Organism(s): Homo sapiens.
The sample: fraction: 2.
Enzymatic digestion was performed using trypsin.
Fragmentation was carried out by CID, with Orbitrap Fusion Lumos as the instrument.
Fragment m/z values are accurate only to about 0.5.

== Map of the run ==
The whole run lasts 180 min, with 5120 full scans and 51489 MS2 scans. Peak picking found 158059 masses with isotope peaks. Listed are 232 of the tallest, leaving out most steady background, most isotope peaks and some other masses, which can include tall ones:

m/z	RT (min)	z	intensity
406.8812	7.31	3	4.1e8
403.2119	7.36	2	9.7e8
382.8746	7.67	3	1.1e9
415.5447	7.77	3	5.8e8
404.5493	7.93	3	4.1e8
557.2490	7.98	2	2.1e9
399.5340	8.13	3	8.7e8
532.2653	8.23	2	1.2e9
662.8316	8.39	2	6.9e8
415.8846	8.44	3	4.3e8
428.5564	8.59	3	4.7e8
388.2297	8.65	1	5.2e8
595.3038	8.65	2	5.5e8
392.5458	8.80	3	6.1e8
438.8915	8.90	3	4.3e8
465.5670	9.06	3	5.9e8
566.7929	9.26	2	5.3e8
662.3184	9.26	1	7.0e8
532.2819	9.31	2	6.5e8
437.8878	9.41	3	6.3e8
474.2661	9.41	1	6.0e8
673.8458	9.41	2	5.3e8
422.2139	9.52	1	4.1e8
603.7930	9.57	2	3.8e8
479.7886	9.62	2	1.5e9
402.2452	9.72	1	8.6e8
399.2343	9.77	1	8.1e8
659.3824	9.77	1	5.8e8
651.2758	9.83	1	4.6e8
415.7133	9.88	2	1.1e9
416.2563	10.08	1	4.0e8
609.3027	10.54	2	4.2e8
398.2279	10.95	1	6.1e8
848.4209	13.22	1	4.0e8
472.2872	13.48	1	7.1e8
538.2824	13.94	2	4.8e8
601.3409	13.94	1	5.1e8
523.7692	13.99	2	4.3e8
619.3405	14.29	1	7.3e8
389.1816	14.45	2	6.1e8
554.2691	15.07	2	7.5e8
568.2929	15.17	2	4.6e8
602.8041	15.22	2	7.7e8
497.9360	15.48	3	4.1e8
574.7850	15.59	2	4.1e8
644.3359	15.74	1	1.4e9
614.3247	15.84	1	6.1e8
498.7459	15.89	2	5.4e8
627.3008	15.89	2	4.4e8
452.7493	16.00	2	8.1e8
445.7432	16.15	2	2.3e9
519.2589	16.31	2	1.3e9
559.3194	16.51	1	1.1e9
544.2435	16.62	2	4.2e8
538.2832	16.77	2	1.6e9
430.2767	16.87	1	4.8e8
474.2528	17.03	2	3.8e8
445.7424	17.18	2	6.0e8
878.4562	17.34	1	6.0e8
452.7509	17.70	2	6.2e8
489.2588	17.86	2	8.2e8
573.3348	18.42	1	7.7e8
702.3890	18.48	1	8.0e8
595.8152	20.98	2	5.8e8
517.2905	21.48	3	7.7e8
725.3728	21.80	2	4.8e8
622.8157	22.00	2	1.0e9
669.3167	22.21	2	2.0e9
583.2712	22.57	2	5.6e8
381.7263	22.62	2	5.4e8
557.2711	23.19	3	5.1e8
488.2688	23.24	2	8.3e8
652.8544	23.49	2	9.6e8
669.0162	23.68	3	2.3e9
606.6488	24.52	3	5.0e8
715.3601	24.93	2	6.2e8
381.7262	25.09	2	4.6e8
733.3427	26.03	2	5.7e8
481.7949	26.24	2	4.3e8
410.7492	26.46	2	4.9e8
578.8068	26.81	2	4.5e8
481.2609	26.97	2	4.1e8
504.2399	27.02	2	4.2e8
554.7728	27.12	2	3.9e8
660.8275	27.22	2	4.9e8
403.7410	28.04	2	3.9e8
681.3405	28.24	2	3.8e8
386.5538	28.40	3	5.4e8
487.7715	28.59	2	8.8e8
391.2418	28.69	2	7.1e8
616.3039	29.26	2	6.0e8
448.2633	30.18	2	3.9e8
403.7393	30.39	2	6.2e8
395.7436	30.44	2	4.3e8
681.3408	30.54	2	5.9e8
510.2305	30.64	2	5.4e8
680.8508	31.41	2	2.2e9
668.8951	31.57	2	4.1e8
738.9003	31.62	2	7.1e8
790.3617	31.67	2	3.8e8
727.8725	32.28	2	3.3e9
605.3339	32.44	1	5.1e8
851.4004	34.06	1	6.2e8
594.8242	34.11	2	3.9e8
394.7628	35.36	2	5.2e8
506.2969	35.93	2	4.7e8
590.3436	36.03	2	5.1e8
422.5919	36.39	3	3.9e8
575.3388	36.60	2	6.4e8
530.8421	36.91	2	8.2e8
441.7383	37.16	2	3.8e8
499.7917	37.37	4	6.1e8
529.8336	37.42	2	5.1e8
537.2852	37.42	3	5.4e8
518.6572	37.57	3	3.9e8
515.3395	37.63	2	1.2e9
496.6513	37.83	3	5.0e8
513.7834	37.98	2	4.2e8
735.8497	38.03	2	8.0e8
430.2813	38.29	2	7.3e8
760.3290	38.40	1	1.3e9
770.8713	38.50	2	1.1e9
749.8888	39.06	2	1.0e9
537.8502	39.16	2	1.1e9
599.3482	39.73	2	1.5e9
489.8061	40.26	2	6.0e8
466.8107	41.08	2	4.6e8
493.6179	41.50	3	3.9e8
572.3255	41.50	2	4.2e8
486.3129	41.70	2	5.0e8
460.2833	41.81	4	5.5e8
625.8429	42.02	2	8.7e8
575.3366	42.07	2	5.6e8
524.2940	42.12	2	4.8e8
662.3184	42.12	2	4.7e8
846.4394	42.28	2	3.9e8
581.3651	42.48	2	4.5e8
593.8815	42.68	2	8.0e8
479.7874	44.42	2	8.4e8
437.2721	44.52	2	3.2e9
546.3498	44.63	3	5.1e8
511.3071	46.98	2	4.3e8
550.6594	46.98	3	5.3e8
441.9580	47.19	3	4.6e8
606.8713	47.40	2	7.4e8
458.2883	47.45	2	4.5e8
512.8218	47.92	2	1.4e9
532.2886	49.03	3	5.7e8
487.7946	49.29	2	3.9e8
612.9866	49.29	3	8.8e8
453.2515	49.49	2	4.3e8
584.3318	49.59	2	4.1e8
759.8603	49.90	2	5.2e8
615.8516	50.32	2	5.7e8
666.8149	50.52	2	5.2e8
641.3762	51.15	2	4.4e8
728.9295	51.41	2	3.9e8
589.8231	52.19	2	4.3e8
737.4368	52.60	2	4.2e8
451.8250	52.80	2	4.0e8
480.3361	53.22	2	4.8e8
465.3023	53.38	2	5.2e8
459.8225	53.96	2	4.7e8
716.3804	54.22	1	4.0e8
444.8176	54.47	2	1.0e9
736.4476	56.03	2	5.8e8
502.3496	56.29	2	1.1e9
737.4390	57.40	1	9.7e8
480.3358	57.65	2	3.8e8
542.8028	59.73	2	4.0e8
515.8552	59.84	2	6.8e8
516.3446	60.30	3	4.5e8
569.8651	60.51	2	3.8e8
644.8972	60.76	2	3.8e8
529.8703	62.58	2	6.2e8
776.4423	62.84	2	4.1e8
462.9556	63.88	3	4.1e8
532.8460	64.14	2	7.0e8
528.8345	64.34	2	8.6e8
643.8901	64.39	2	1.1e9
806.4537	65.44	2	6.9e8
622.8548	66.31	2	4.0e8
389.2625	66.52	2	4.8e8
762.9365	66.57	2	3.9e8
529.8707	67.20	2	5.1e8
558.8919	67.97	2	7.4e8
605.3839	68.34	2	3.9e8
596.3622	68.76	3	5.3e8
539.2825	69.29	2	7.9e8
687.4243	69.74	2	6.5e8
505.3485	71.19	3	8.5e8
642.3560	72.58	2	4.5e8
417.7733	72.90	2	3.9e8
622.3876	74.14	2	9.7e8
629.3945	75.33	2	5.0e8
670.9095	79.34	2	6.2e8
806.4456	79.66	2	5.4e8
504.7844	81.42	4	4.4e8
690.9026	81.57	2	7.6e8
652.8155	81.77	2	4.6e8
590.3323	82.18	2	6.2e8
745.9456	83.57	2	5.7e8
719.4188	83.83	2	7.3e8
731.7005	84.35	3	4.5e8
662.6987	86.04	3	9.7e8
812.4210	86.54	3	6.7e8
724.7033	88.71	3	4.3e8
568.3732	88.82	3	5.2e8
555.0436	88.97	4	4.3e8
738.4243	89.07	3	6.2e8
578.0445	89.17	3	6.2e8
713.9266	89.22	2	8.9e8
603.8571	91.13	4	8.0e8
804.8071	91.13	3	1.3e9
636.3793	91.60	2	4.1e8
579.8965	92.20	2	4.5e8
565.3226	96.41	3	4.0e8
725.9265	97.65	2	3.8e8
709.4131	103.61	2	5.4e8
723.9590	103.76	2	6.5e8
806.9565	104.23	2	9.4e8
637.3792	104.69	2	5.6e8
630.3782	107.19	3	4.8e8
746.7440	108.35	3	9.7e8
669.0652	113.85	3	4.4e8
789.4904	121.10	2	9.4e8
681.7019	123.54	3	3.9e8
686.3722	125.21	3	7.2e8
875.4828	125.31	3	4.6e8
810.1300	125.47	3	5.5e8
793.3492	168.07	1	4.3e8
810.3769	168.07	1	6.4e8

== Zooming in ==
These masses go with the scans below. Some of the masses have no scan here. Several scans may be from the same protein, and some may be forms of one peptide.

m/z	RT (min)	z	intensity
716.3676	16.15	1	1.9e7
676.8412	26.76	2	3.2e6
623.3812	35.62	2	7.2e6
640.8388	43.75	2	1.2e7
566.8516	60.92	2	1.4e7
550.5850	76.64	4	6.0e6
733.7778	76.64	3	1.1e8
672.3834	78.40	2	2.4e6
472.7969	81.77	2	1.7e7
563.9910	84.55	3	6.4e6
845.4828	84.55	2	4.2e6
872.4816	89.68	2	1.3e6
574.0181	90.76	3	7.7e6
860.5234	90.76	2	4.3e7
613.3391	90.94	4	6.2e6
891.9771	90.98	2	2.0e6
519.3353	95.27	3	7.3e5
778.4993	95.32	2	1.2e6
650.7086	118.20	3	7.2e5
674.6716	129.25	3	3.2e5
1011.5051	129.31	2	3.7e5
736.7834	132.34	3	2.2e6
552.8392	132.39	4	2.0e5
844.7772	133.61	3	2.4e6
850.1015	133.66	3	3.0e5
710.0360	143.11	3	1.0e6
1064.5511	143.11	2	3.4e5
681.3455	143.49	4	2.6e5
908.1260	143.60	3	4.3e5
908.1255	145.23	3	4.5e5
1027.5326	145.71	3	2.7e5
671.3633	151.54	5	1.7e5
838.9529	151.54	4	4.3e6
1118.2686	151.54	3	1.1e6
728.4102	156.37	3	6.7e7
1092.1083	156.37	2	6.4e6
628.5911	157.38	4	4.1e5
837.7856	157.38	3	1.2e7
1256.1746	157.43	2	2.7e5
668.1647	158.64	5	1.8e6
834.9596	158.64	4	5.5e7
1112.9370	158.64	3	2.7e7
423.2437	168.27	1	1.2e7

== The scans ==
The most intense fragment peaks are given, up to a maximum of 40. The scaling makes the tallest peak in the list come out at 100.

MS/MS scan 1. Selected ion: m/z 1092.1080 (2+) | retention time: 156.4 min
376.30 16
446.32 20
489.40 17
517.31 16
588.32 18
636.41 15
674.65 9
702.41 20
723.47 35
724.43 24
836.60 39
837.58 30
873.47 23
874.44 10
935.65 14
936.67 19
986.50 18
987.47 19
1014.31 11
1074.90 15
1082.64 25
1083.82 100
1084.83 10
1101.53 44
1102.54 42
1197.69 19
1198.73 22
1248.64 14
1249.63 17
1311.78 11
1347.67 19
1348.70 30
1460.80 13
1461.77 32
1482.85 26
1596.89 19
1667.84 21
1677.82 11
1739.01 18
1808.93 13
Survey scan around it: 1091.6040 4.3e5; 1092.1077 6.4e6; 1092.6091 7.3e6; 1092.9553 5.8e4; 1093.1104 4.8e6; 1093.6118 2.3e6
Fragment annotation: [(376.30, "y1"), (446.32, "b2"), (489.40, "y2"), (517.31, "b3"), (588.32, "b4"), (636.41, "y3"), (702.41, "b5"), (723.47, "y4"), (836.60, "y5"), (873.47, "b7"), (874.44, "b7 M+1"), (935.65, "y6"), (986.50, "b8"), (1082.64, "y7"), (1101.53, "b9"), (1197.69, "y8"), (1248.64, "b10"), (1347.67, "b11"), (1460.80, "b12"), (1677.82, "b14-17")]
Candidate: [TMT6plex]-SEAANGNLDFVLSFLK[TMT6plex]
Conf.: near certain, 99%

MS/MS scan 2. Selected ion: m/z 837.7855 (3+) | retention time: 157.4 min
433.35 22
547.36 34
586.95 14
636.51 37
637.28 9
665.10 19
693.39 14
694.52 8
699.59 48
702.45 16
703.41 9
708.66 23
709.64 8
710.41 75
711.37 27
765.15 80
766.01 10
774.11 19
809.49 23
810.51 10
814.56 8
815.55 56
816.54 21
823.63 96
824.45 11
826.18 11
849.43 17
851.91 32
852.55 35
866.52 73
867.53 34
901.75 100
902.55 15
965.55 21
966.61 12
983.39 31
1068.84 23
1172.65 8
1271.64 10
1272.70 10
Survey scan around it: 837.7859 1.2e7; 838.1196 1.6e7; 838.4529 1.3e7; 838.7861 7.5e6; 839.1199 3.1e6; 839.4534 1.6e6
Fragment annotation: [(433.35, "y2"), (547.36, "y3"), (586.95, "b8^2+"), (636.51, "b9^2+"), (665.10, "b10^2+"), (693.39, "y4-17"), (694.52, "y4-17 M+1"), (699.59, "b11-18^2+"), (702.45, "b4"), (703.41, "b4 M+1"), (708.66, "b11^2+"), (710.41, "y4"), (711.37, "y4 M+1"), (765.15, "b12-18^2+"), (774.11, "b12^2+"), (809.49, "y5"), (810.51, "y5 M+1"), (814.56, "b13-18^2+"), (815.55, "b5"), (816.54, "b5 M+1"), (823.63, "b13^2+"), (849.43, "y14^2+ or y6-17"), (851.91, "b14^2+"), (866.52, "y6"), (867.53, "y6 M+1"), (901.75, "b15^2+"), (965.55, "y7"), (966.61, "y7 M+1"), (983.39, "b16^2+"), (1068.84, "b18^2+"), (1172.65, "b8"), (1271.64, "b9"), (1272.70, "b9 M+1")]
Candidate: [TMT6plex]-DMIILPEMVGSMVGVYNGK[TMT6plex]
Conf.: near certain, 99%

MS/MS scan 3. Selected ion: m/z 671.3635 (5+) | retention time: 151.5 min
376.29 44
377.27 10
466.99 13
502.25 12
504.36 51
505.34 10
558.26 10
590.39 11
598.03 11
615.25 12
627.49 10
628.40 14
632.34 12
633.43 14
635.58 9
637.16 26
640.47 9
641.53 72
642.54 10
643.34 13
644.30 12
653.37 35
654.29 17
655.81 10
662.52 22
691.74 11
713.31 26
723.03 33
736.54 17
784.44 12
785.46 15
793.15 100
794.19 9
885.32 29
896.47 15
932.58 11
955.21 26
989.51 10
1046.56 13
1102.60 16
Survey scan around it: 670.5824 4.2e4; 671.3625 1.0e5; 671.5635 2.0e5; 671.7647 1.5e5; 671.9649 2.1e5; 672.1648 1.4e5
Fragment annotation: [(376.29, "y1"), (377.27, "y1 M+1"), (504.36, "y2"), (505.34, "y2 M+1"), (641.53, "y9^2+"), (723.03, "y10^2+"), (785.46, "b5"), (793.15, "b12^2+"), (885.32, "y13^2+"), (932.58, "b6"), (955.21, "b15^2+"), (1046.56, "b7")]
Candidate: [TMT6plex]-TVLELM[Oxidation]NPEAQLPQVYPFAADLYQK[TMT6plex]
Conf.: very likely, 90%

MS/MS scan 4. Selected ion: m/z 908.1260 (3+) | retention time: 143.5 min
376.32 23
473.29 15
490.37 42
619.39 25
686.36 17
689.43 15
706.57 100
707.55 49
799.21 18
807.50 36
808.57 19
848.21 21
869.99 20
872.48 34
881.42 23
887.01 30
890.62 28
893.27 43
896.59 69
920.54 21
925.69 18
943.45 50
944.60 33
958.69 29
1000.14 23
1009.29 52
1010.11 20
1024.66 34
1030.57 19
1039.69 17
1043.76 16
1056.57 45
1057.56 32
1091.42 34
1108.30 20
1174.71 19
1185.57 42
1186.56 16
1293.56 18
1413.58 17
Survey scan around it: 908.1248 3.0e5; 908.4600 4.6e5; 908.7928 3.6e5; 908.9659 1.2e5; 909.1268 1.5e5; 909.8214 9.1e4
Fragment annotation: [(376.32, "y1"), (473.29, "y2-17"), (490.37, "y2"), (619.39, "y3"), (686.36, "b4"), (689.43, "y4-17"), (706.57, "y4"), (707.55, "y4 M+1"), (807.50, "y5"), (808.57, "y5 M+1"), (872.48, "b6"), (890.62, "y13^2+"), (920.54, "y6"), (943.45, "b7"), (944.60, "b7 M+1"), (958.69, "b15^2+"), (1000.14, "b16-18^2+"), (1009.29, "b16^2+"), (1043.76, "b17-18^2+"), (1056.57, "b8"), (1057.56, "b8 M+1"), (1108.30, "b18-18^2+"), (1185.57, "b9"), (1186.56, "b9 M+1"), (1293.56, "y9-17")]
Candidate: [TMT6plex]-N[Deamidated]NNIDAAIENIENM[Oxidation]LTSENK[TMT6plex]
Conf.: toss-up, 40%
Alternatives: [TMT6plex]-NNN[Deamidated]IDAAIENIENM[Oxidation]LTSENK[TMT6plex] (long shot, 30%); [TMT6plex]-NN[Deamidated]NIDAAIENIENM[Oxidation]LTSENK[TMT6plex] (long shot, 25%)

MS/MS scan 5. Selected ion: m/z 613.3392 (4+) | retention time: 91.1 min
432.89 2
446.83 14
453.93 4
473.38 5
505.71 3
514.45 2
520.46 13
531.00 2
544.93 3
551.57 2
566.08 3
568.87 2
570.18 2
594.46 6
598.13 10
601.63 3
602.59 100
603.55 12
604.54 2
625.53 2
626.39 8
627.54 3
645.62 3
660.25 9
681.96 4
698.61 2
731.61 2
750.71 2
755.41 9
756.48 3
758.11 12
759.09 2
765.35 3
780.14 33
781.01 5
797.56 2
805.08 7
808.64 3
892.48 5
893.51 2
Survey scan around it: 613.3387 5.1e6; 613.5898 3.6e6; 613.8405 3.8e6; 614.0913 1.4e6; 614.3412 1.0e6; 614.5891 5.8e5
Fragment annotation: nothing assigned
Candidate: none found

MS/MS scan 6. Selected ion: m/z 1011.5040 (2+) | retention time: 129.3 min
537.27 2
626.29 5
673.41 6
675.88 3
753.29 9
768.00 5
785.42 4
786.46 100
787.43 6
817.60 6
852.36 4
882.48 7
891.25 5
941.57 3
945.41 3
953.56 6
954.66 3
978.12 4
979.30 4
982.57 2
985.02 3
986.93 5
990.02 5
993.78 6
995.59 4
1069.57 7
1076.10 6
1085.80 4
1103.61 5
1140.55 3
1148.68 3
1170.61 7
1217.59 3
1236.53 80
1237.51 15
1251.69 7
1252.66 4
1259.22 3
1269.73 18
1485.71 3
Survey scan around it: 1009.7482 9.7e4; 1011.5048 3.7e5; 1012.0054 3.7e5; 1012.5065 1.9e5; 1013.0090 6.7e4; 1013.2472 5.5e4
Fragment annotation: [(537.27, "y4"), (673.41, "b5"), (753.29, "y6"), (786.46, "b6"), (787.43, "b6 M+1"), (852.36, "y7"), (953.56, "y8"), (954.66, "y8 M+1"), (1069.57, "b8"), (1170.61, "b9"), (1236.53, "y10"), (1237.51, "y10 M+1"), (1251.69, "b10-18"), (1252.66, "b10-18 M+1"), (1269.73, "b10"), (1485.71, "b12")]
Candidate: [TMT6plex]-ASGDLIPWTVSEQFQD
Conf.: very likely, 90%

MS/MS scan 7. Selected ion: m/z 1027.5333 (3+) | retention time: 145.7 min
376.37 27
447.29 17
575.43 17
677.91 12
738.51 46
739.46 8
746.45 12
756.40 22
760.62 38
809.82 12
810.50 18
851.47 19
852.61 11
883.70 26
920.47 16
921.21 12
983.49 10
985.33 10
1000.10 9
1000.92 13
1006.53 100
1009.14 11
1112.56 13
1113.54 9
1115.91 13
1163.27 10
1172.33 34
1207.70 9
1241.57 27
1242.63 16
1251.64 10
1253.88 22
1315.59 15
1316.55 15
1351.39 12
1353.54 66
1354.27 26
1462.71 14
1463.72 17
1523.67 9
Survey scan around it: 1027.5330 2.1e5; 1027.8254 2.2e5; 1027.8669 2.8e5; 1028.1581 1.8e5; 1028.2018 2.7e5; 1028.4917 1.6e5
Fragment annotation: [(376.37, "y1"), (447.29, "y2"), (575.43, "y3"), (738.51, "y4"), (739.46, "y4 M+1"), (756.40, "b7"), (851.47, "y5"), (852.61, "y5 M+1"), (920.47, "y14^2+"), (983.49, "b9"), (985.33, "y15^2+"), (1112.56, "b10"), (1113.54, "b10 M+1"), (1115.91, "b20^2+"), (1163.27, "y18^2+ or b21-18^2+"), (1172.33, "b21^2+"), (1207.70, "y8"), (1241.57, "b11"), (1242.63, "b11 M+1"), (1253.88, "b22^2+"), (1353.54, "b24^2+")]
Candidate: NPNAM[Oxidation]LVNLEEPLASTYQDILYQAK[TMT6plex]
Conf.: very likely, 90%

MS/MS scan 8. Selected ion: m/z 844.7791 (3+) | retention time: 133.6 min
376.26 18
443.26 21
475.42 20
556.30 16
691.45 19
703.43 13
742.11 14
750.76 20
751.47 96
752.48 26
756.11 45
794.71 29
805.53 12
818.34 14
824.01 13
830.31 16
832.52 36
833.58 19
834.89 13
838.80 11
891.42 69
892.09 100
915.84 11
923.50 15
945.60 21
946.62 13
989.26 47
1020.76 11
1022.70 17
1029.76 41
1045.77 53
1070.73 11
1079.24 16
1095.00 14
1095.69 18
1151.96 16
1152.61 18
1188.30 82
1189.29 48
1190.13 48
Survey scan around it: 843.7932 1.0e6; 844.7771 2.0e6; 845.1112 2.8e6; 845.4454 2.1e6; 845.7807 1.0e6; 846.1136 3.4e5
Fragment annotation: nothing assigned
Candidate: not identified

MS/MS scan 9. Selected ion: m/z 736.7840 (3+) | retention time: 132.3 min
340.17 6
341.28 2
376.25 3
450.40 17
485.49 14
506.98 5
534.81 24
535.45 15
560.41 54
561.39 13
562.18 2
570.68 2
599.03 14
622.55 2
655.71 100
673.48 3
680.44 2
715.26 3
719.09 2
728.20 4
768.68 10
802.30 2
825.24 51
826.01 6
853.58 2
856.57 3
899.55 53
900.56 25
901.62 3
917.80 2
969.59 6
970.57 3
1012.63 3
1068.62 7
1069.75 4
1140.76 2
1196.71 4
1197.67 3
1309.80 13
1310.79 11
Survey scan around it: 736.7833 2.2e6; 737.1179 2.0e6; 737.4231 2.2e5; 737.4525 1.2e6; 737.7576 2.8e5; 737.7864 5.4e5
Fragment annotation: [(376.25, "y1"), (450.40, "y6^2+"), (485.49, "b7^2+"), (506.98, "y7^2+"), (534.81, "b8^2+"), (560.41, "y3"), (561.39, "y3 M+1"), (599.03, "b9^2+"), (655.71, "b10^2+"), (673.48, "y4"), (768.68, "b12^2+"), (825.24, "b13^2+"), (856.57, "b6"), (899.55, "y6"), (900.56, "y6 M+1"), (969.59, "b7"), (970.57, "b7 M+1"), (1012.63, "y7"), (1068.62, "b8"), (1069.75, "b8 M+1"), (1140.76, "y8"), (1196.71, "b9"), (1197.67, "b9 M+1"), (1309.80, "b10"), (1310.79, "b10 M+1")]
Candidate: [TMT6plex]-LQSNALLVQLPELPSK[TMT6plex]
Conf.: near certain, 99%

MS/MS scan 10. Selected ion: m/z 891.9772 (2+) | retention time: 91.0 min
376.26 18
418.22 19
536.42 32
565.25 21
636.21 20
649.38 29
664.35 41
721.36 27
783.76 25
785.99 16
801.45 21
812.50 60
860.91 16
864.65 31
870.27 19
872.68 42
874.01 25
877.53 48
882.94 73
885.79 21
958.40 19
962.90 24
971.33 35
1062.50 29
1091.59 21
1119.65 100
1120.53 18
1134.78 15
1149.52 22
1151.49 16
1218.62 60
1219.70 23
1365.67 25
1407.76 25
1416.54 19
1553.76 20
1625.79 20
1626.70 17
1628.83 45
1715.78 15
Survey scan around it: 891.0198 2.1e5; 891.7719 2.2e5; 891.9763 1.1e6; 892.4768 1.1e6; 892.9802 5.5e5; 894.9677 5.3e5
Fragment annotation: [(376.26, "y1"), (418.22, "b2"), (536.42, "y2"), (565.25, "b3"), (649.38, "y3"), (664.35, "b4"), (721.36, "b5"), (812.50, "y4"), (882.94, "prec-18^2+"), (958.40, "y5-17"), (971.33, "b7"), (1062.50, "y6"), (1119.65, "y7"), (1120.53, "y7 M+1"), (1218.62, "y8"), (1219.70, "y8 M+1"), (1365.67, "y9"), (1407.76, "b10")]
Candidate: [TMT6plex]-TSFVGSYYLC[Carbamidomethyl]K[TMT6plex]
Conf.: near certain, 99%

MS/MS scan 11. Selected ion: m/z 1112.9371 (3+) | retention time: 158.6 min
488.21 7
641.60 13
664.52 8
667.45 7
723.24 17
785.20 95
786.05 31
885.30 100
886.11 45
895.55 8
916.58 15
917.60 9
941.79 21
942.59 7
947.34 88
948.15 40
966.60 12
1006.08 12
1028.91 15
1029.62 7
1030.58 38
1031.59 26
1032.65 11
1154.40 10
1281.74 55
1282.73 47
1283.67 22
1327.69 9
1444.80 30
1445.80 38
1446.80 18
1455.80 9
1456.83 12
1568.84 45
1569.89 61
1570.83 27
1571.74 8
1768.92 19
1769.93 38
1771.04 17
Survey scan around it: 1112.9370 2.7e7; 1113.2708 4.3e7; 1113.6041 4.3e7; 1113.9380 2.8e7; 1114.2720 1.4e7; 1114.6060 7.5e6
Compared with scan 3, the neutral mass is about 15.99 Da lighter. Shared peaks include scan 3's y9^2+ and y13^2+. Moved by the same mass, divided by the ion's charge: scan 3's b6 to 916.58, b7 to 1030.58, b12^2+ to 785.20, b15^2+ to 947.34.
Fragment annotation: [(641.60, "y9^2+"), (664.52, "b10^2+"), (667.45, "y3"), (785.20, "b12^2+"), (885.30, "y13^2+"), (895.55, "y5"), (916.58, "b6"), (917.60, "b6 M+1"), (941.79, "y14^2+"), (947.34, "b15^2+"), (966.60, "y6"), (1028.91, "b16^2+"), (1030.58, "b7"), (1031.59, "b7 M+1"), (1154.40, "y18^2+"), (1281.74, "y9"), (1282.73, "y9 M+1"), (1327.69, "b10"), (1444.80, "y10"), (1455.80, "b11"), (1568.84, "b12"), (1768.92, "y13")]
Candidate: [TMT6plex]-TVLELMNPEAQLPQVYPFAADLYQK[TMT6plex]
Conf.: very likely, 90%

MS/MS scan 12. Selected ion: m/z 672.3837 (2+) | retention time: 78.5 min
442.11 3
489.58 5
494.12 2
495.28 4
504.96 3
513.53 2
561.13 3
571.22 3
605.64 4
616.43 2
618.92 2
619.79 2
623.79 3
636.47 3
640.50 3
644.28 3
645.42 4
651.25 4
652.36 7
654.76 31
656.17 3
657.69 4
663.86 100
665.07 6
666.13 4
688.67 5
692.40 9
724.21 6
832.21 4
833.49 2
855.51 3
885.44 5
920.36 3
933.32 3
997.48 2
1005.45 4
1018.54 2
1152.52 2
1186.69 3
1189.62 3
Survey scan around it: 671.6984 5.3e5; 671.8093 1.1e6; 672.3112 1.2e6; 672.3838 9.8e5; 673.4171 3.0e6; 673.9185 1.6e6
Fragment annotation: [(489.58, "y2"), (652.36, "y3"), (663.86, "prec-18^2+"), (692.40, "b4"), (855.51, "b5")]
Candidate: [TMT6plex]-EAFDYIK[TMT6plex]
Conf.: likely, 65%
Alternatives: [TMT6plex]-SEVM[Oxidation]YLK[TMT6plex] (long shot, 10%); anything else (long shot, 25%)

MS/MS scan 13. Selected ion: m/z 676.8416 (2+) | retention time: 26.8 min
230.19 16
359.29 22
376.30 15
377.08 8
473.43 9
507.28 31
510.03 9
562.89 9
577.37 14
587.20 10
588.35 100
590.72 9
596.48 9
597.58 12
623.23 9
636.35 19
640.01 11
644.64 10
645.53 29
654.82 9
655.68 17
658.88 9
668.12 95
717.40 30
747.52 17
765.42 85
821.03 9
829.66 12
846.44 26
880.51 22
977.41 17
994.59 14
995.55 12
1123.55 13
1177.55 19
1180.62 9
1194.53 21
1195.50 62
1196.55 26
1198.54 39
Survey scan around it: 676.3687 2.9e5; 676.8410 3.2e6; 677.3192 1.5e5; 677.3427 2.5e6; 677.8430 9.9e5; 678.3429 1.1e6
Fragment annotation: [(359.29, "b1"), (376.30, "y1"), (473.43, "b2"), (507.28, "y2"), (588.35, "b3"), (636.35, "y3"), (668.12, "prec-18^2+"), (717.40, "b4"), (765.42, "y4"), (846.44, "b5"), (880.51, "y5"), (977.41, "b6"), (994.59, "y6")]
Candidate: [TMT6plex]-ENDEEMK[TMT6plex]
Conf.: near certain, 99%

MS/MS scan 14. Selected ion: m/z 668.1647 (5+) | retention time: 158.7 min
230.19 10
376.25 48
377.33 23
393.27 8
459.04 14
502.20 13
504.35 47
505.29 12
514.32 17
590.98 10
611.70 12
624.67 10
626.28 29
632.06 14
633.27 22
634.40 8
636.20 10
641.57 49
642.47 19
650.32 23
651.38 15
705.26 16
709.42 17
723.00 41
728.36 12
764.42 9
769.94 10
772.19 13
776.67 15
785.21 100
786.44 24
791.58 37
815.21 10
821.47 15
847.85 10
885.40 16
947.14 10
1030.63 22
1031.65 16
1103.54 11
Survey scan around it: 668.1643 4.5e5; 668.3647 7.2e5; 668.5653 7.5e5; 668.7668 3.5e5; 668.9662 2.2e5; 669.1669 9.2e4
Same neutral mass as scan 11, at another charge and at about the same time. Recurring here: that scan's b7, b12^2+, b15^2+, y9^2+ and y13^2+.
Fragment annotation: [(376.25, "y1"), (504.35, "y2"), (505.29, "y2 M+1"), (641.57, "y9^2+"), (650.32, "y3-17"), (723.00, "y10^2+"), (785.21, "b12^2+"), (885.40, "y13^2+"), (947.14, "b15^2+"), (1030.63, "b7"), (1031.65, "b7 M+1")]
Candidate: [TMT6plex]-TVLELMNPEAQLPQVYPFAADLYQK[TMT6plex]
Conf.: very likely, 90%

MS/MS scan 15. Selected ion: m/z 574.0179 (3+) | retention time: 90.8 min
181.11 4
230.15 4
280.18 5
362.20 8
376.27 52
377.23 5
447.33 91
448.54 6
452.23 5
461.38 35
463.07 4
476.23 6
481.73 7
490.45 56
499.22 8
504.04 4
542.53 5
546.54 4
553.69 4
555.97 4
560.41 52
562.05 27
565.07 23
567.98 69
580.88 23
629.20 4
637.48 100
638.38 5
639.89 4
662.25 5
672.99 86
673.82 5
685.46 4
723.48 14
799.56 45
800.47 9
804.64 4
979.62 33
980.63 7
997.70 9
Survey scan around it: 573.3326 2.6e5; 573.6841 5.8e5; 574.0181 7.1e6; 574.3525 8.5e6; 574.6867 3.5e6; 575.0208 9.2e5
Fragment annotation: [(362.20, "y4^2+"), (376.27, "y1"), (377.23, "y1 M+1"), (447.33, "y2"), (461.38, "y6^2+"), (490.45, "b7-18^2+"), (499.22, "b7^2+"), (560.41, "y3"), (567.98, "prec-18^3+"), (580.88, "b8^2+"), (637.48, "b9^2+"), (672.99, "b10^2+"), (685.46, "b4"), (723.48, "y4"), (799.56, "b5"), (800.47, "b5 M+1"), (979.62, "b7-18"), (997.70, "b7")]
Candidate: [TMT6plex]-LLQTNPTYLAK[TMT6plex]
Conf.: near certain, 99%

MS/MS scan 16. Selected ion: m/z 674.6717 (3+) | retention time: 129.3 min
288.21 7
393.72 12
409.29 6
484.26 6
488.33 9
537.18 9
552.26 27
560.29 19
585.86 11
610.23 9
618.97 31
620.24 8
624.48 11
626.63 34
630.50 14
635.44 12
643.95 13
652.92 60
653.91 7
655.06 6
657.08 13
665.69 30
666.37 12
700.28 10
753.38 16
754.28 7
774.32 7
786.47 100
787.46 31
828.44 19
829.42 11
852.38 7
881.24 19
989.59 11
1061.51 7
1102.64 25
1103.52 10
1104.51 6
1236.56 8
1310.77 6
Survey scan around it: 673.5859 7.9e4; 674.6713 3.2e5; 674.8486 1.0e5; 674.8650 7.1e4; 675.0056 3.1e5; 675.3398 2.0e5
Same neutral mass as scan 6, in a different charge state and at about the same time. Recurring here: scan 6's b6, y4, y6, y7 and y10.
Fragment annotation: [(393.72, "b6^2+"), (409.29, "y3"), (537.18, "y4"), (560.29, "b4"), (585.86, "b9^2+"), (626.63, "b10-18^2+"), (635.44, "b10^2+"), (666.37, "y5"), (753.38, "y6"), (754.28, "y6 M+1"), (786.47, "b6"), (787.46, "b6 M+1"), (852.38, "y7"), (881.24, "b14^2+"), (1236.56, "y10")]
Candidate: [TMT6plex]-ASGDLIPWTVSEQFQD
Conf.: very likely, 90%

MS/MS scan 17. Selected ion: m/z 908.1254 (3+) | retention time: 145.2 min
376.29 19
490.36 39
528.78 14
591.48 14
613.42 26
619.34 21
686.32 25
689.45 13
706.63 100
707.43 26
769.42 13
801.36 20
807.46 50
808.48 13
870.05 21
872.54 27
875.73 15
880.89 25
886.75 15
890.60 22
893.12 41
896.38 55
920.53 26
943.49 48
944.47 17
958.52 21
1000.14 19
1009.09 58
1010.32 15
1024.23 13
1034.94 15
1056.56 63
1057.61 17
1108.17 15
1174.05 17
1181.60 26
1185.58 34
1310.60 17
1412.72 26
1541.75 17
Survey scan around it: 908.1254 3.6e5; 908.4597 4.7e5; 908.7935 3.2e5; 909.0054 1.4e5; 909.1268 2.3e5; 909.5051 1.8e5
Fragment annotation: [(376.29, "y1"), (490.36, "y2"), (528.78, "b8^2+"), (591.48, "y8^2+"), (619.34, "y3"), (686.32, "b4"), (689.45, "y4-17"), (706.63, "b11^2+ or y4"), (769.42, "y11^2+"), (801.36, "b5"), (807.46, "y5"), (808.48, "y5 M+1"), (872.54, "b6"), (890.60, "y13^2+"), (893.12, "b14-18^2+"), (920.53, "y6"), (943.49, "b7"), (944.47, "b7 M+1"), (958.52, "b15^2+"), (1000.14, "b16-18^2+"), (1009.09, "b16^2+"), (1056.56, "b8"), (1057.61, "b8 M+1"), (1108.17, "b18-18^2+"), (1174.05, "b19^2+"), (1181.60, "y8"), (1185.58, "b9"), (1310.60, "y9"), (1412.72, "b11"), (1541.75, "b12")]
Candidate: [TMT6plex]-N[Deamidated]NNIDAAIENIENM[Oxidation]LTSENK[TMT6plex]
Conf.: toss-up, 45%
Alternatives: [TMT6plex]-NNN[Deamidated]IDAAIENIENM[Oxidation]LTSENK[TMT6plex] (long shot, 25%); [TMT6plex]-NN[Deamidated]NIDAAIENIENM[Oxidation]LTSENK[TMT6plex] (long shot, 25%)

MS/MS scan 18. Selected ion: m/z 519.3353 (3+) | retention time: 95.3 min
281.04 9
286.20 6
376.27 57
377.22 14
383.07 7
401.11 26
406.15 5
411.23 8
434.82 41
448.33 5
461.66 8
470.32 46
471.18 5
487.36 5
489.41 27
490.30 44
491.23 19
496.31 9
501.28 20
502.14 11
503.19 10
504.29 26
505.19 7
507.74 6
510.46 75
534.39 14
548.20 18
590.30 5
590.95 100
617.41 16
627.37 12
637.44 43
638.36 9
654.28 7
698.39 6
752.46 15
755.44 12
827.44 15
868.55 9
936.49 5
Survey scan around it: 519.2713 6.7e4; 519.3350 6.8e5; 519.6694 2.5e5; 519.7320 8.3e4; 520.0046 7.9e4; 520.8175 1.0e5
Fragment annotation: [(286.20, "b3^2+"), (376.27, "y1"), (377.22, "y1 M+1"), (401.11, "y5^2+"), (434.82, "b6^2+"), (470.32, "b7^2+"), (489.41, "y2"), (534.39, "b8^2+"), (590.95, "b9^2+"), (617.41, "y3"), (755.44, "b5"), (868.55, "b6")]
Candidate: [TMT6plex]-INNIALAQIK[TMT6plex]
Conf.: very likely, 90%

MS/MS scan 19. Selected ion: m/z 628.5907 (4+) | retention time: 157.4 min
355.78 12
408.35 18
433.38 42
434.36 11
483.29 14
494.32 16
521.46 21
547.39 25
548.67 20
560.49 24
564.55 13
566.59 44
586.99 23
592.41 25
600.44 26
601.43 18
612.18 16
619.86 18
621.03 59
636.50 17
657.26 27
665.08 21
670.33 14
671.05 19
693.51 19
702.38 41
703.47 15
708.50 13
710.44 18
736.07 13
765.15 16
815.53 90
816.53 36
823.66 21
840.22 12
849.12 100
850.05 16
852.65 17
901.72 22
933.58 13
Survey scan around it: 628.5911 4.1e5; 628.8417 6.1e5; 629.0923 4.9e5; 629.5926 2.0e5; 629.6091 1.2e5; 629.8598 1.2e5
The same neutral mass as scan 2, in a different charge state and at about the same time. The peaks in common include scan 2's b9^2+, b10^2+, b11^2+, b13^2+, b15^2+, y2, y3 and y4.
Fragment annotation: [(355.78, "y4^2+"), (433.38, "y2"), (434.36, "y2 M+1"), (483.29, "y7^2+"), (547.39, "y3"), (592.41, "y9^2+"), (621.03, "y10^2+"), (636.50, "b9^2+"), (665.08, "b10^2+"), (670.33, "y11^2+"), (702.38, "b4"), (703.47, "b4 M+1"), (708.50, "b11^2+"), (710.44, "y4"), (736.07, "y12^2+"), (815.53, "b5"), (816.53, "b5 M+1"), (823.66, "b13^2+"), (849.12, "y14^2+"), (901.72, "b15^2+")]
Candidate: [TMT6plex]-DMIILPEMVGSMVGVYNGK[TMT6plex]
Conf.: near certain, 99%

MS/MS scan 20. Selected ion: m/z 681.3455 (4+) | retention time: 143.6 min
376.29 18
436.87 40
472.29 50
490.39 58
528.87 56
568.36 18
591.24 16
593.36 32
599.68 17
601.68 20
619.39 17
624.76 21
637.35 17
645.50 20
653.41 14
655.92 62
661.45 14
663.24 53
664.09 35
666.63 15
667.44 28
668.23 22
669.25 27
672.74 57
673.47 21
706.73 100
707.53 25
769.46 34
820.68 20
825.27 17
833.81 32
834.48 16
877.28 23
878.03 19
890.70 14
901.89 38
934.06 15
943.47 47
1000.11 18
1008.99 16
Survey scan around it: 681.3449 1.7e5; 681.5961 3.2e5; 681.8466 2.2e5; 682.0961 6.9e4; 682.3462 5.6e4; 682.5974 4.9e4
Fragment annotation: [(376.29, "y1"), (472.29, "y2-18 or b7^2+"), (490.39, "y2"), (619.39, "y3"), (655.92, "y9^2+"), (706.73, "b11^2+ or y4"), (769.46, "y11^2+"), (833.81, "y12^2+"), (890.70, "y13^2+"), (901.89, "b14^2+"), (943.47, "b7"), (1000.11, "b16-18^2+"), (1008.99, "b16^2+")]
Candidate: [TMT6plex]-N[Deamidated]NNIDAAIENIENM[Oxidation]LTSENK[TMT6plex]
Conf.: long shot, 35%
Alternatives: [TMT6plex]-NN[Deamidated]NIDAAIENIENM[Oxidation]LTSENK[TMT6plex] (long shot, 25%); [TMT6plex]-NNN[Deamidated]IDAAIENIENM[Oxidation]LTSENK[TMT6plex] (long shot, 25%)

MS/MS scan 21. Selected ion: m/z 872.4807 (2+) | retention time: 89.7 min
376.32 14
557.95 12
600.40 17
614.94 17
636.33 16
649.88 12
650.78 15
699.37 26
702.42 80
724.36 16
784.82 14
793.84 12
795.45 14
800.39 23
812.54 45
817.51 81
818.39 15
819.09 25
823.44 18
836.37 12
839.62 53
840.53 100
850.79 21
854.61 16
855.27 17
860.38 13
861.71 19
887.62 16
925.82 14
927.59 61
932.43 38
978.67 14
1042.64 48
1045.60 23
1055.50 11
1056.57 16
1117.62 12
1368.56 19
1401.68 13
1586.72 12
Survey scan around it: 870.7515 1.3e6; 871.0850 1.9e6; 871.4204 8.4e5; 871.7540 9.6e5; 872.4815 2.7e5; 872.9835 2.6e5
Fragment annotation: [(376.32, "y1"), (600.40, "b3"), (699.37, "b4"), (702.42, "y3"), (795.45, "b5-17"), (800.39, "y4-17"), (812.54, "b5"), (817.51, "y4"), (818.39, "y4 M+1"), (927.59, "b6"), (932.43, "y5"), (1042.64, "b7"), (1045.60, "y6"), (1401.68, "y9")]
Candidate: [TMT6plex]-LQEVLN[Deamidated]DYYK[TMT6plex]
Conf.: near certain, 99%

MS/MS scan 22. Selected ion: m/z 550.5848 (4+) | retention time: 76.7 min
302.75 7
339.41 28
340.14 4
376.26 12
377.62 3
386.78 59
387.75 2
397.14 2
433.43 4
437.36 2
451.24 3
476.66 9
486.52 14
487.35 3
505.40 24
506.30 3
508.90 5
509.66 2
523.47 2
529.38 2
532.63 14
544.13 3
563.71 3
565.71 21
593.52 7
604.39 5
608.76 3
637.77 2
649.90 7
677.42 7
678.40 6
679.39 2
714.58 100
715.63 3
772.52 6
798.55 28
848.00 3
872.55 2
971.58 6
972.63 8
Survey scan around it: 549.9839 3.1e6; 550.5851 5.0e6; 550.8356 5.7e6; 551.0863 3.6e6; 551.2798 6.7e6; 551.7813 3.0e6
Fragment annotation: [(302.75, "y3^2+"), (376.26, "y1"), (386.78, "y5^2+"), (451.24, "y6^2+"), (505.40, "y2"), (506.30, "y2 M+1"), (593.52, "b6^2+"), (604.39, "y3"), (649.90, "b7^2+"), (714.58, "b8^2+"), (772.52, "y5"), (798.55, "b10^2+"), (848.00, "b11^2+")]
Candidate: [TMT6plex]-K[TMT6plex]VIEEQLEPAVEK[TMT6plex]
Conf.: near certain, 99%

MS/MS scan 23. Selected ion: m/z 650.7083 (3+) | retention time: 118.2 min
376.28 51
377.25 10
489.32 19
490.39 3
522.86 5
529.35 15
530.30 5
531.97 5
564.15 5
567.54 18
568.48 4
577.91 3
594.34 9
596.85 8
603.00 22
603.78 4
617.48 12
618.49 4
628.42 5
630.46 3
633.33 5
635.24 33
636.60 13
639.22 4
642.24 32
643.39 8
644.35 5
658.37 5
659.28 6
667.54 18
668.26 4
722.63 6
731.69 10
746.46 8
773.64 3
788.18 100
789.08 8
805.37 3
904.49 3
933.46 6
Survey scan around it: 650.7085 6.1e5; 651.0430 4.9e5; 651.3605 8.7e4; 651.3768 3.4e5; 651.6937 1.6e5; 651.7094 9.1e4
Fragment annotation: nothing assigned
Candidate: unassigned

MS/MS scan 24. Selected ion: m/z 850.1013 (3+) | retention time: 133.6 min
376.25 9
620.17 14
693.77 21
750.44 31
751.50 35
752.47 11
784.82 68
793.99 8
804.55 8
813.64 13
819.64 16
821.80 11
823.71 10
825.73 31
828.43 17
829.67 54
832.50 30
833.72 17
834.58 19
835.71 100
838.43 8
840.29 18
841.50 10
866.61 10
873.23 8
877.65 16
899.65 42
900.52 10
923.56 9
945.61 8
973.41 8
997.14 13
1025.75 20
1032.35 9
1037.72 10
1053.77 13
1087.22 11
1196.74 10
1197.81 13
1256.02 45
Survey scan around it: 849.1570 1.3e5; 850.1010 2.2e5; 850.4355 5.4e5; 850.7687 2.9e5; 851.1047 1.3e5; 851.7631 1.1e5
Fragment annotation: [(376.25, "y1"), (751.50, "y4"), (752.47, "y4 M+1"), (804.55, "a5"), (832.50, "b5"), (899.65, "b14^2+"), (923.56, "y14^2+"), (945.61, "b6"), (973.41, "b15^2+"), (997.14, "y15^2+"), (1037.72, "b16^2+"), (1053.77, "y16^2+"), (1087.22, "b17^2+")]
Candidate: [TMT6plex]-NVIFEISPTEEVGDFEVK[TMT6plex] with a calcium ion in place of two protons (+37.947 Da); the site is not settled
Conf.: toss-up, 40%
Alternatives: anything else (toss-up, 60%)

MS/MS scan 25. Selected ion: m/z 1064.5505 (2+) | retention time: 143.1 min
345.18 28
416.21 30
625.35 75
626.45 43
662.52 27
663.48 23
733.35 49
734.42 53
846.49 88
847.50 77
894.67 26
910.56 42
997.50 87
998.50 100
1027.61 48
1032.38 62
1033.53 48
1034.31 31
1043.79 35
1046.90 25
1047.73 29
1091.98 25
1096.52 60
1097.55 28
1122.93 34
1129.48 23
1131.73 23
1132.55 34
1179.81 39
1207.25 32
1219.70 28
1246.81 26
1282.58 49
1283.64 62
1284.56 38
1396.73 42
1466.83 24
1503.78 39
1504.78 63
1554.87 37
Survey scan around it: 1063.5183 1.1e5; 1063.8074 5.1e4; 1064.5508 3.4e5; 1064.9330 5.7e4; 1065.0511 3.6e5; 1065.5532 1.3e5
Fragment annotation: [(345.18, "b1"), (416.21, "a2"), (625.35, "y5"), (662.52, "b4"), (733.35, "b5"), (846.49, "b6"), (910.56, "y8"), (997.50, "y9"), (1096.52, "y10"), (1097.55, "y10 M+1"), (1131.73, "b8"), (1282.58, "y11"), (1466.83, "y13"), (1503.78, "b12")]
Candidate: [TMT6plex]-DVMSALWVSGLDSSYLR
Conf.: near certain, 99%

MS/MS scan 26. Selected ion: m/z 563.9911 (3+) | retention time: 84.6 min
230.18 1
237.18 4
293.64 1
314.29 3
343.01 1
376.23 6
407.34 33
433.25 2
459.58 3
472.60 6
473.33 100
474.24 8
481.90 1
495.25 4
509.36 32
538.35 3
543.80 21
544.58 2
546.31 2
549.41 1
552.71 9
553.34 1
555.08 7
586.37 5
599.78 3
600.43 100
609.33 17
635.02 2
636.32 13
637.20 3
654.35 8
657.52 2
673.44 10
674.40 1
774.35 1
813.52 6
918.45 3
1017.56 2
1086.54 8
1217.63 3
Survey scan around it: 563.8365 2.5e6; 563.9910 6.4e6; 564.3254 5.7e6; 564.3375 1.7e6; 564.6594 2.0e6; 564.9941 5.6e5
Fragment annotation: [(237.18, "y2^2+"), (376.23, "y1"), (473.33, "y2"), (474.24, "y2 M+1"), (495.25, "b7^2+"), (543.80, "b8-18^2+"), (552.71, "b8^2+"), (586.37, "y3"), (600.43, "b9-18^2+ or b3-18"), (609.33, "b9^2+"), (1086.54, "b8-18"), (1217.63, "b9")]
Candidate: [TMT6plex]-IQM[Oxidation]INGSDLPK[TMT6plex]
Conf.: very likely, 90%

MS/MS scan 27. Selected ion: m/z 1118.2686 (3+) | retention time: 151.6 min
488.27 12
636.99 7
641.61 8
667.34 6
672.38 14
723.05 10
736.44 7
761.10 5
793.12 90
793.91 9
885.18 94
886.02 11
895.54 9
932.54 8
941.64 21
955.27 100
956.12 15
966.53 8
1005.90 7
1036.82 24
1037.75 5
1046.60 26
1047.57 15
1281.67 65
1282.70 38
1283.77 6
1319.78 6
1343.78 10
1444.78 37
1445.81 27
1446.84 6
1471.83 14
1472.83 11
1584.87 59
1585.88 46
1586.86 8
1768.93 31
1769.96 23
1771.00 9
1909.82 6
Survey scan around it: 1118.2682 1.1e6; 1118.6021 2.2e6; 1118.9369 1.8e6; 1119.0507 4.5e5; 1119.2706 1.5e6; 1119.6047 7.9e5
Same neutral mass as scan 3, at another charge and at about the same time. Shared peaks include that scan's b6, b7, b12^2+, b15^2+, y9^2+, y10^2+ and y13^2+.
Fragment annotation: [(636.99, "b9^2+"), (641.61, "y9^2+"), (667.34, "y3"), (672.38, "b4"), (723.05, "y10^2+"), (736.44, "b11^2+"), (793.12, "b12^2+"), (885.18, "y13^2+"), (895.54, "y5"), (932.54, "b6"), (941.64, "y14^2+"), (955.27, "b15^2+"), (966.53, "y6"), (1005.90, "y15^2+"), (1036.82, "b16^2+"), (1046.60, "b7"), (1047.57, "b7 M+1"), (1281.67, "y9"), (1282.70, "y9 M+1"), (1343.78, "b10 or b22^2+"), (1444.78, "y10"), (1445.81, "y10 M+1"), (1471.83, "b11"), (1472.83, "b11 M+1"), (1584.87, "b12"), (1585.88, "b12 M+1"), (1768.93, "y13"), (1769.96, "y13 M+1")]
Candidate: [TMT6plex]-TVLELM[Oxidation]NPEAQLPQVYPFAADLYQK[TMT6plex]
Conf.: near certain, 99%

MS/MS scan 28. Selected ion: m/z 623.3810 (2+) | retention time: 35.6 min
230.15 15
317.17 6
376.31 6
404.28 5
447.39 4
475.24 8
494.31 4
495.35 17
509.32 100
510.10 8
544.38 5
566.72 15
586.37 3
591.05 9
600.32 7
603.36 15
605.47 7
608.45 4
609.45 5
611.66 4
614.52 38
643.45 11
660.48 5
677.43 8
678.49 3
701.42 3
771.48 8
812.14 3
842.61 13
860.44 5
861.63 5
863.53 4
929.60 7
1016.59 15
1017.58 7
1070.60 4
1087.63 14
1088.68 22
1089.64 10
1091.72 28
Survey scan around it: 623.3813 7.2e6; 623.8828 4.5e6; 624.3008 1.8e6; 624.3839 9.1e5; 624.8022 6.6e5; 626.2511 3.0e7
Fragment annotation: [(317.17, "b1"), (376.31, "a2"), (404.28, "b2"), (447.39, "a3"), (475.24, "b3"), (509.32, "b6^2+"), (603.36, "b4"), (614.52, "prec-18^2+"), (643.45, "y4"), (660.48, "b5"), (771.48, "y5"), (842.61, "y6"), (929.60, "y7"), (1017.58, "b6")]
Candidate: [TMT6plex]-SSAQGK[TMT6plex]PL
Conf.: near certain, 99%

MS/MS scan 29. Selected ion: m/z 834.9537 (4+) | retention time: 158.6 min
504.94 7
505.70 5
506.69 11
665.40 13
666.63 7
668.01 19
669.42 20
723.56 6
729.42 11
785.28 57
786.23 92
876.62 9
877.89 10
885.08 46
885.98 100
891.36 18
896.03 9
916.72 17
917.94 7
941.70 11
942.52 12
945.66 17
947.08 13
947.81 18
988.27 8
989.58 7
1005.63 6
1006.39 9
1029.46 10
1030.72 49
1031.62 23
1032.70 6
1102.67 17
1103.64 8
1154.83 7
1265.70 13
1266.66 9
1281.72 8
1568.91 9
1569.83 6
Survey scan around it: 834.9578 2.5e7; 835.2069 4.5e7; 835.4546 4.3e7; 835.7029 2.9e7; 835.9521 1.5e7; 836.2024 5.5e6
Same neutral mass as scan 14, in a different charge state and at about the same time. The peaks in common include that scan's b7, b12^2+, b15^2+ and y13^2+.
Fragment annotation: [(785.28, "b12^2+"), (885.08, "y13^2+"), (916.72, "b6"), (941.70, "y14^2+"), (947.08, "b15^2+"), (1005.63, "y15^2+"), (1030.72, "b7"), (1031.62, "b7 M+1"), (1281.72, "y9"), (1568.91, "b12"), (1569.83, "b12 M+1")]
Candidate: [TMT6plex]-TVLELMNPEAQLPQVYPFAADLYQK[TMT6plex]
Conf.: very likely, 90%

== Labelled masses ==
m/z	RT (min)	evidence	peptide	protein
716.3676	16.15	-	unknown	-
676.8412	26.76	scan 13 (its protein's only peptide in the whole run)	[TMT6plex]-ENDEEMK[TMT6plex]	BRD1 (rests on one peptide)
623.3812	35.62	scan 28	[TMT6plex]-SSAQGK[TMT6plex]PL	RANGAP1
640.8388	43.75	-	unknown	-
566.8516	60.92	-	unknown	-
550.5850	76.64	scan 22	[TMT6plex]-K[TMT6plex]VIEEQLEPAVEK[TMT6plex]	LRPPRC
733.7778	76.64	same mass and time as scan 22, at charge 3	[TMT6plex]-K[TMT6plex]VIEEQLEPAVEK[TMT6plex]	LRPPRC
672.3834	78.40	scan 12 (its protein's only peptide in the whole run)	[TMT6plex]-EAFDYIK[TMT6plex] (uncertain)	DUSP5, if the peptide is right (rests on one peptide)
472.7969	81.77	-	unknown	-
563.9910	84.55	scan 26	[TMT6plex]-IQM[Oxidation]INGSDLPK[TMT6plex]	LTV1
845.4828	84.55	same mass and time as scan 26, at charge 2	[TMT6plex]-IQM[Oxidation]INGSDLPK[TMT6plex]	LTV1
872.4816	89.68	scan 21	[TMT6plex]-LQEVLN[Deamidated]DYYK[TMT6plex]	LTV1
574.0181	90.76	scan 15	[TMT6plex]-LLQTNPTYLAK[TMT6plex]	IQGAP1
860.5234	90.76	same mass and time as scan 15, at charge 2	[TMT6plex]-LLQTNPTYLAK[TMT6plex]	IQGAP1
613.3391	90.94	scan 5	unknown	-
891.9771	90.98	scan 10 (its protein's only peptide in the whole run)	[TMT6plex]-TSFVGSYYLC[Carbamidomethyl]K[TMT6plex]	ZC3H7B (rests on one peptide)
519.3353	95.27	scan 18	[TMT6plex]-INNIALAQIK[TMT6plex]	LRPPRC
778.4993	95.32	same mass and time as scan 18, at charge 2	[TMT6plex]-INNIALAQIK[TMT6plex]	LRPPRC
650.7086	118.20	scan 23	unknown	-
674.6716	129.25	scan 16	[TMT6plex]-ASGDLIPWTVSEQFQD	NAT10
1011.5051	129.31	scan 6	[TMT6plex]-ASGDLIPWTVSEQFQD	NAT10
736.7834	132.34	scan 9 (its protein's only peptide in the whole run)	[TMT6plex]-LQSNALLVQLPELPSK[TMT6plex]	SNX10 (rests on one peptide)
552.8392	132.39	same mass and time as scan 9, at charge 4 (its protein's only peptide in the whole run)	[TMT6plex]-LQSNALLVQLPELPSK[TMT6plex]	SNX10 (rests on one peptide)
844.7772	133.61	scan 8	unknown	-
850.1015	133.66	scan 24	[TMT6plex]-NVIFEISPTEEVGDFEVK[TMT6plex], carrying a calcium ion in place of two protons (+37.947 Da) at an undetermined site (only a guess)	IQGAP1, if the peptide is right
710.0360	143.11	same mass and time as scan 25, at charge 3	[TMT6plex]-DVMSALWVSGLDSSYLR	GAN
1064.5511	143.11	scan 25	[TMT6plex]-DVMSALWVSGLDSSYLR	GAN
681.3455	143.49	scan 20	[TMT6plex]-N[Deamidated]NNIDAAIENIENM[Oxidation]LTSENK[TMT6plex] (site uncertain)	LRPPRC
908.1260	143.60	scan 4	[TMT6plex]-N[Deamidated]NNIDAAIENIENM[Oxidation]LTSENK[TMT6plex] (site uncertain)	LRPPRC
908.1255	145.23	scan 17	[TMT6plex]-N[Deamidated]NNIDAAIENIENM[Oxidation]LTSENK[TMT6plex] (site uncertain)	LRPPRC
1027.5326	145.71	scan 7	NPNAM[Oxidation]LVNLEEPLASTYQDILYQAK[TMT6plex]	IQGAP1
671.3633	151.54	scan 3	[TMT6plex]-TVLELM[Oxidation]NPEAQLPQVYPFAADLYQK[TMT6plex]	IQGAP1
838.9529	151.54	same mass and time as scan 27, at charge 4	[TMT6plex]-TVLELM[Oxidation]NPEAQLPQVYPFAADLYQK[TMT6plex]	IQGAP1
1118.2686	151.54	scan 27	[TMT6plex]-TVLELM[Oxidation]NPEAQLPQVYPFAADLYQK[TMT6plex]	IQGAP1
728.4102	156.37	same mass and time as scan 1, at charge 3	[TMT6plex]-SEAANGNLDFVLSFLK[TMT6plex]	LRPPRC
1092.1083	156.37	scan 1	[TMT6plex]-SEAANGNLDFVLSFLK[TMT6plex]	LRPPRC
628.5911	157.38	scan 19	[TMT6plex]-DMIILPEMVGSMVGVYNGK[TMT6plex]	RPS15
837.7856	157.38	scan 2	[TMT6plex]-DMIILPEMVGSMVGVYNGK[TMT6plex]	RPS15
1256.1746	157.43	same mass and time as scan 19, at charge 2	[TMT6plex]-DMIILPEMVGSMVGVYNGK[TMT6plex]	RPS15
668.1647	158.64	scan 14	[TMT6plex]-TVLELMNPEAQLPQVYPFAADLYQK[TMT6plex]	IQGAP1
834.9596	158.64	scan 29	[TMT6plex]-TVLELMNPEAQLPQVYPFAADLYQK[TMT6plex]	IQGAP1
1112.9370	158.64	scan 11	[TMT6plex]-TVLELMNPEAQLPQVYPFAADLYQK[TMT6plex]	IQGAP1
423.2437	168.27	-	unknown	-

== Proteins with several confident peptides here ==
- Scans 1, 4, 17, 18, 20 and 22: 4 peptides of Leucine-rich PPR motif-containing protein, mitochondrial (LRPPRC, P42704). These scans cover residues 514-529, 1180-1209 and 1224-1236 of its 1394 residues.
- Scans 3, 7, 11, 14, 15, 27 and 29: 3 peptides of Ras GTPase-activating-like protein IQGAP1 (IQGAP1, P46940). These scans cover residues 242-266, 407-431 and 978-988 of its 1657 residues. Scan 24 may belong here too.
- Scans 21 and 26: 2 peptides of Protein LTV1 homolog (LTV1, Q96GA3). These scans cover residues 294-303 and 402-412 of its 475 residues.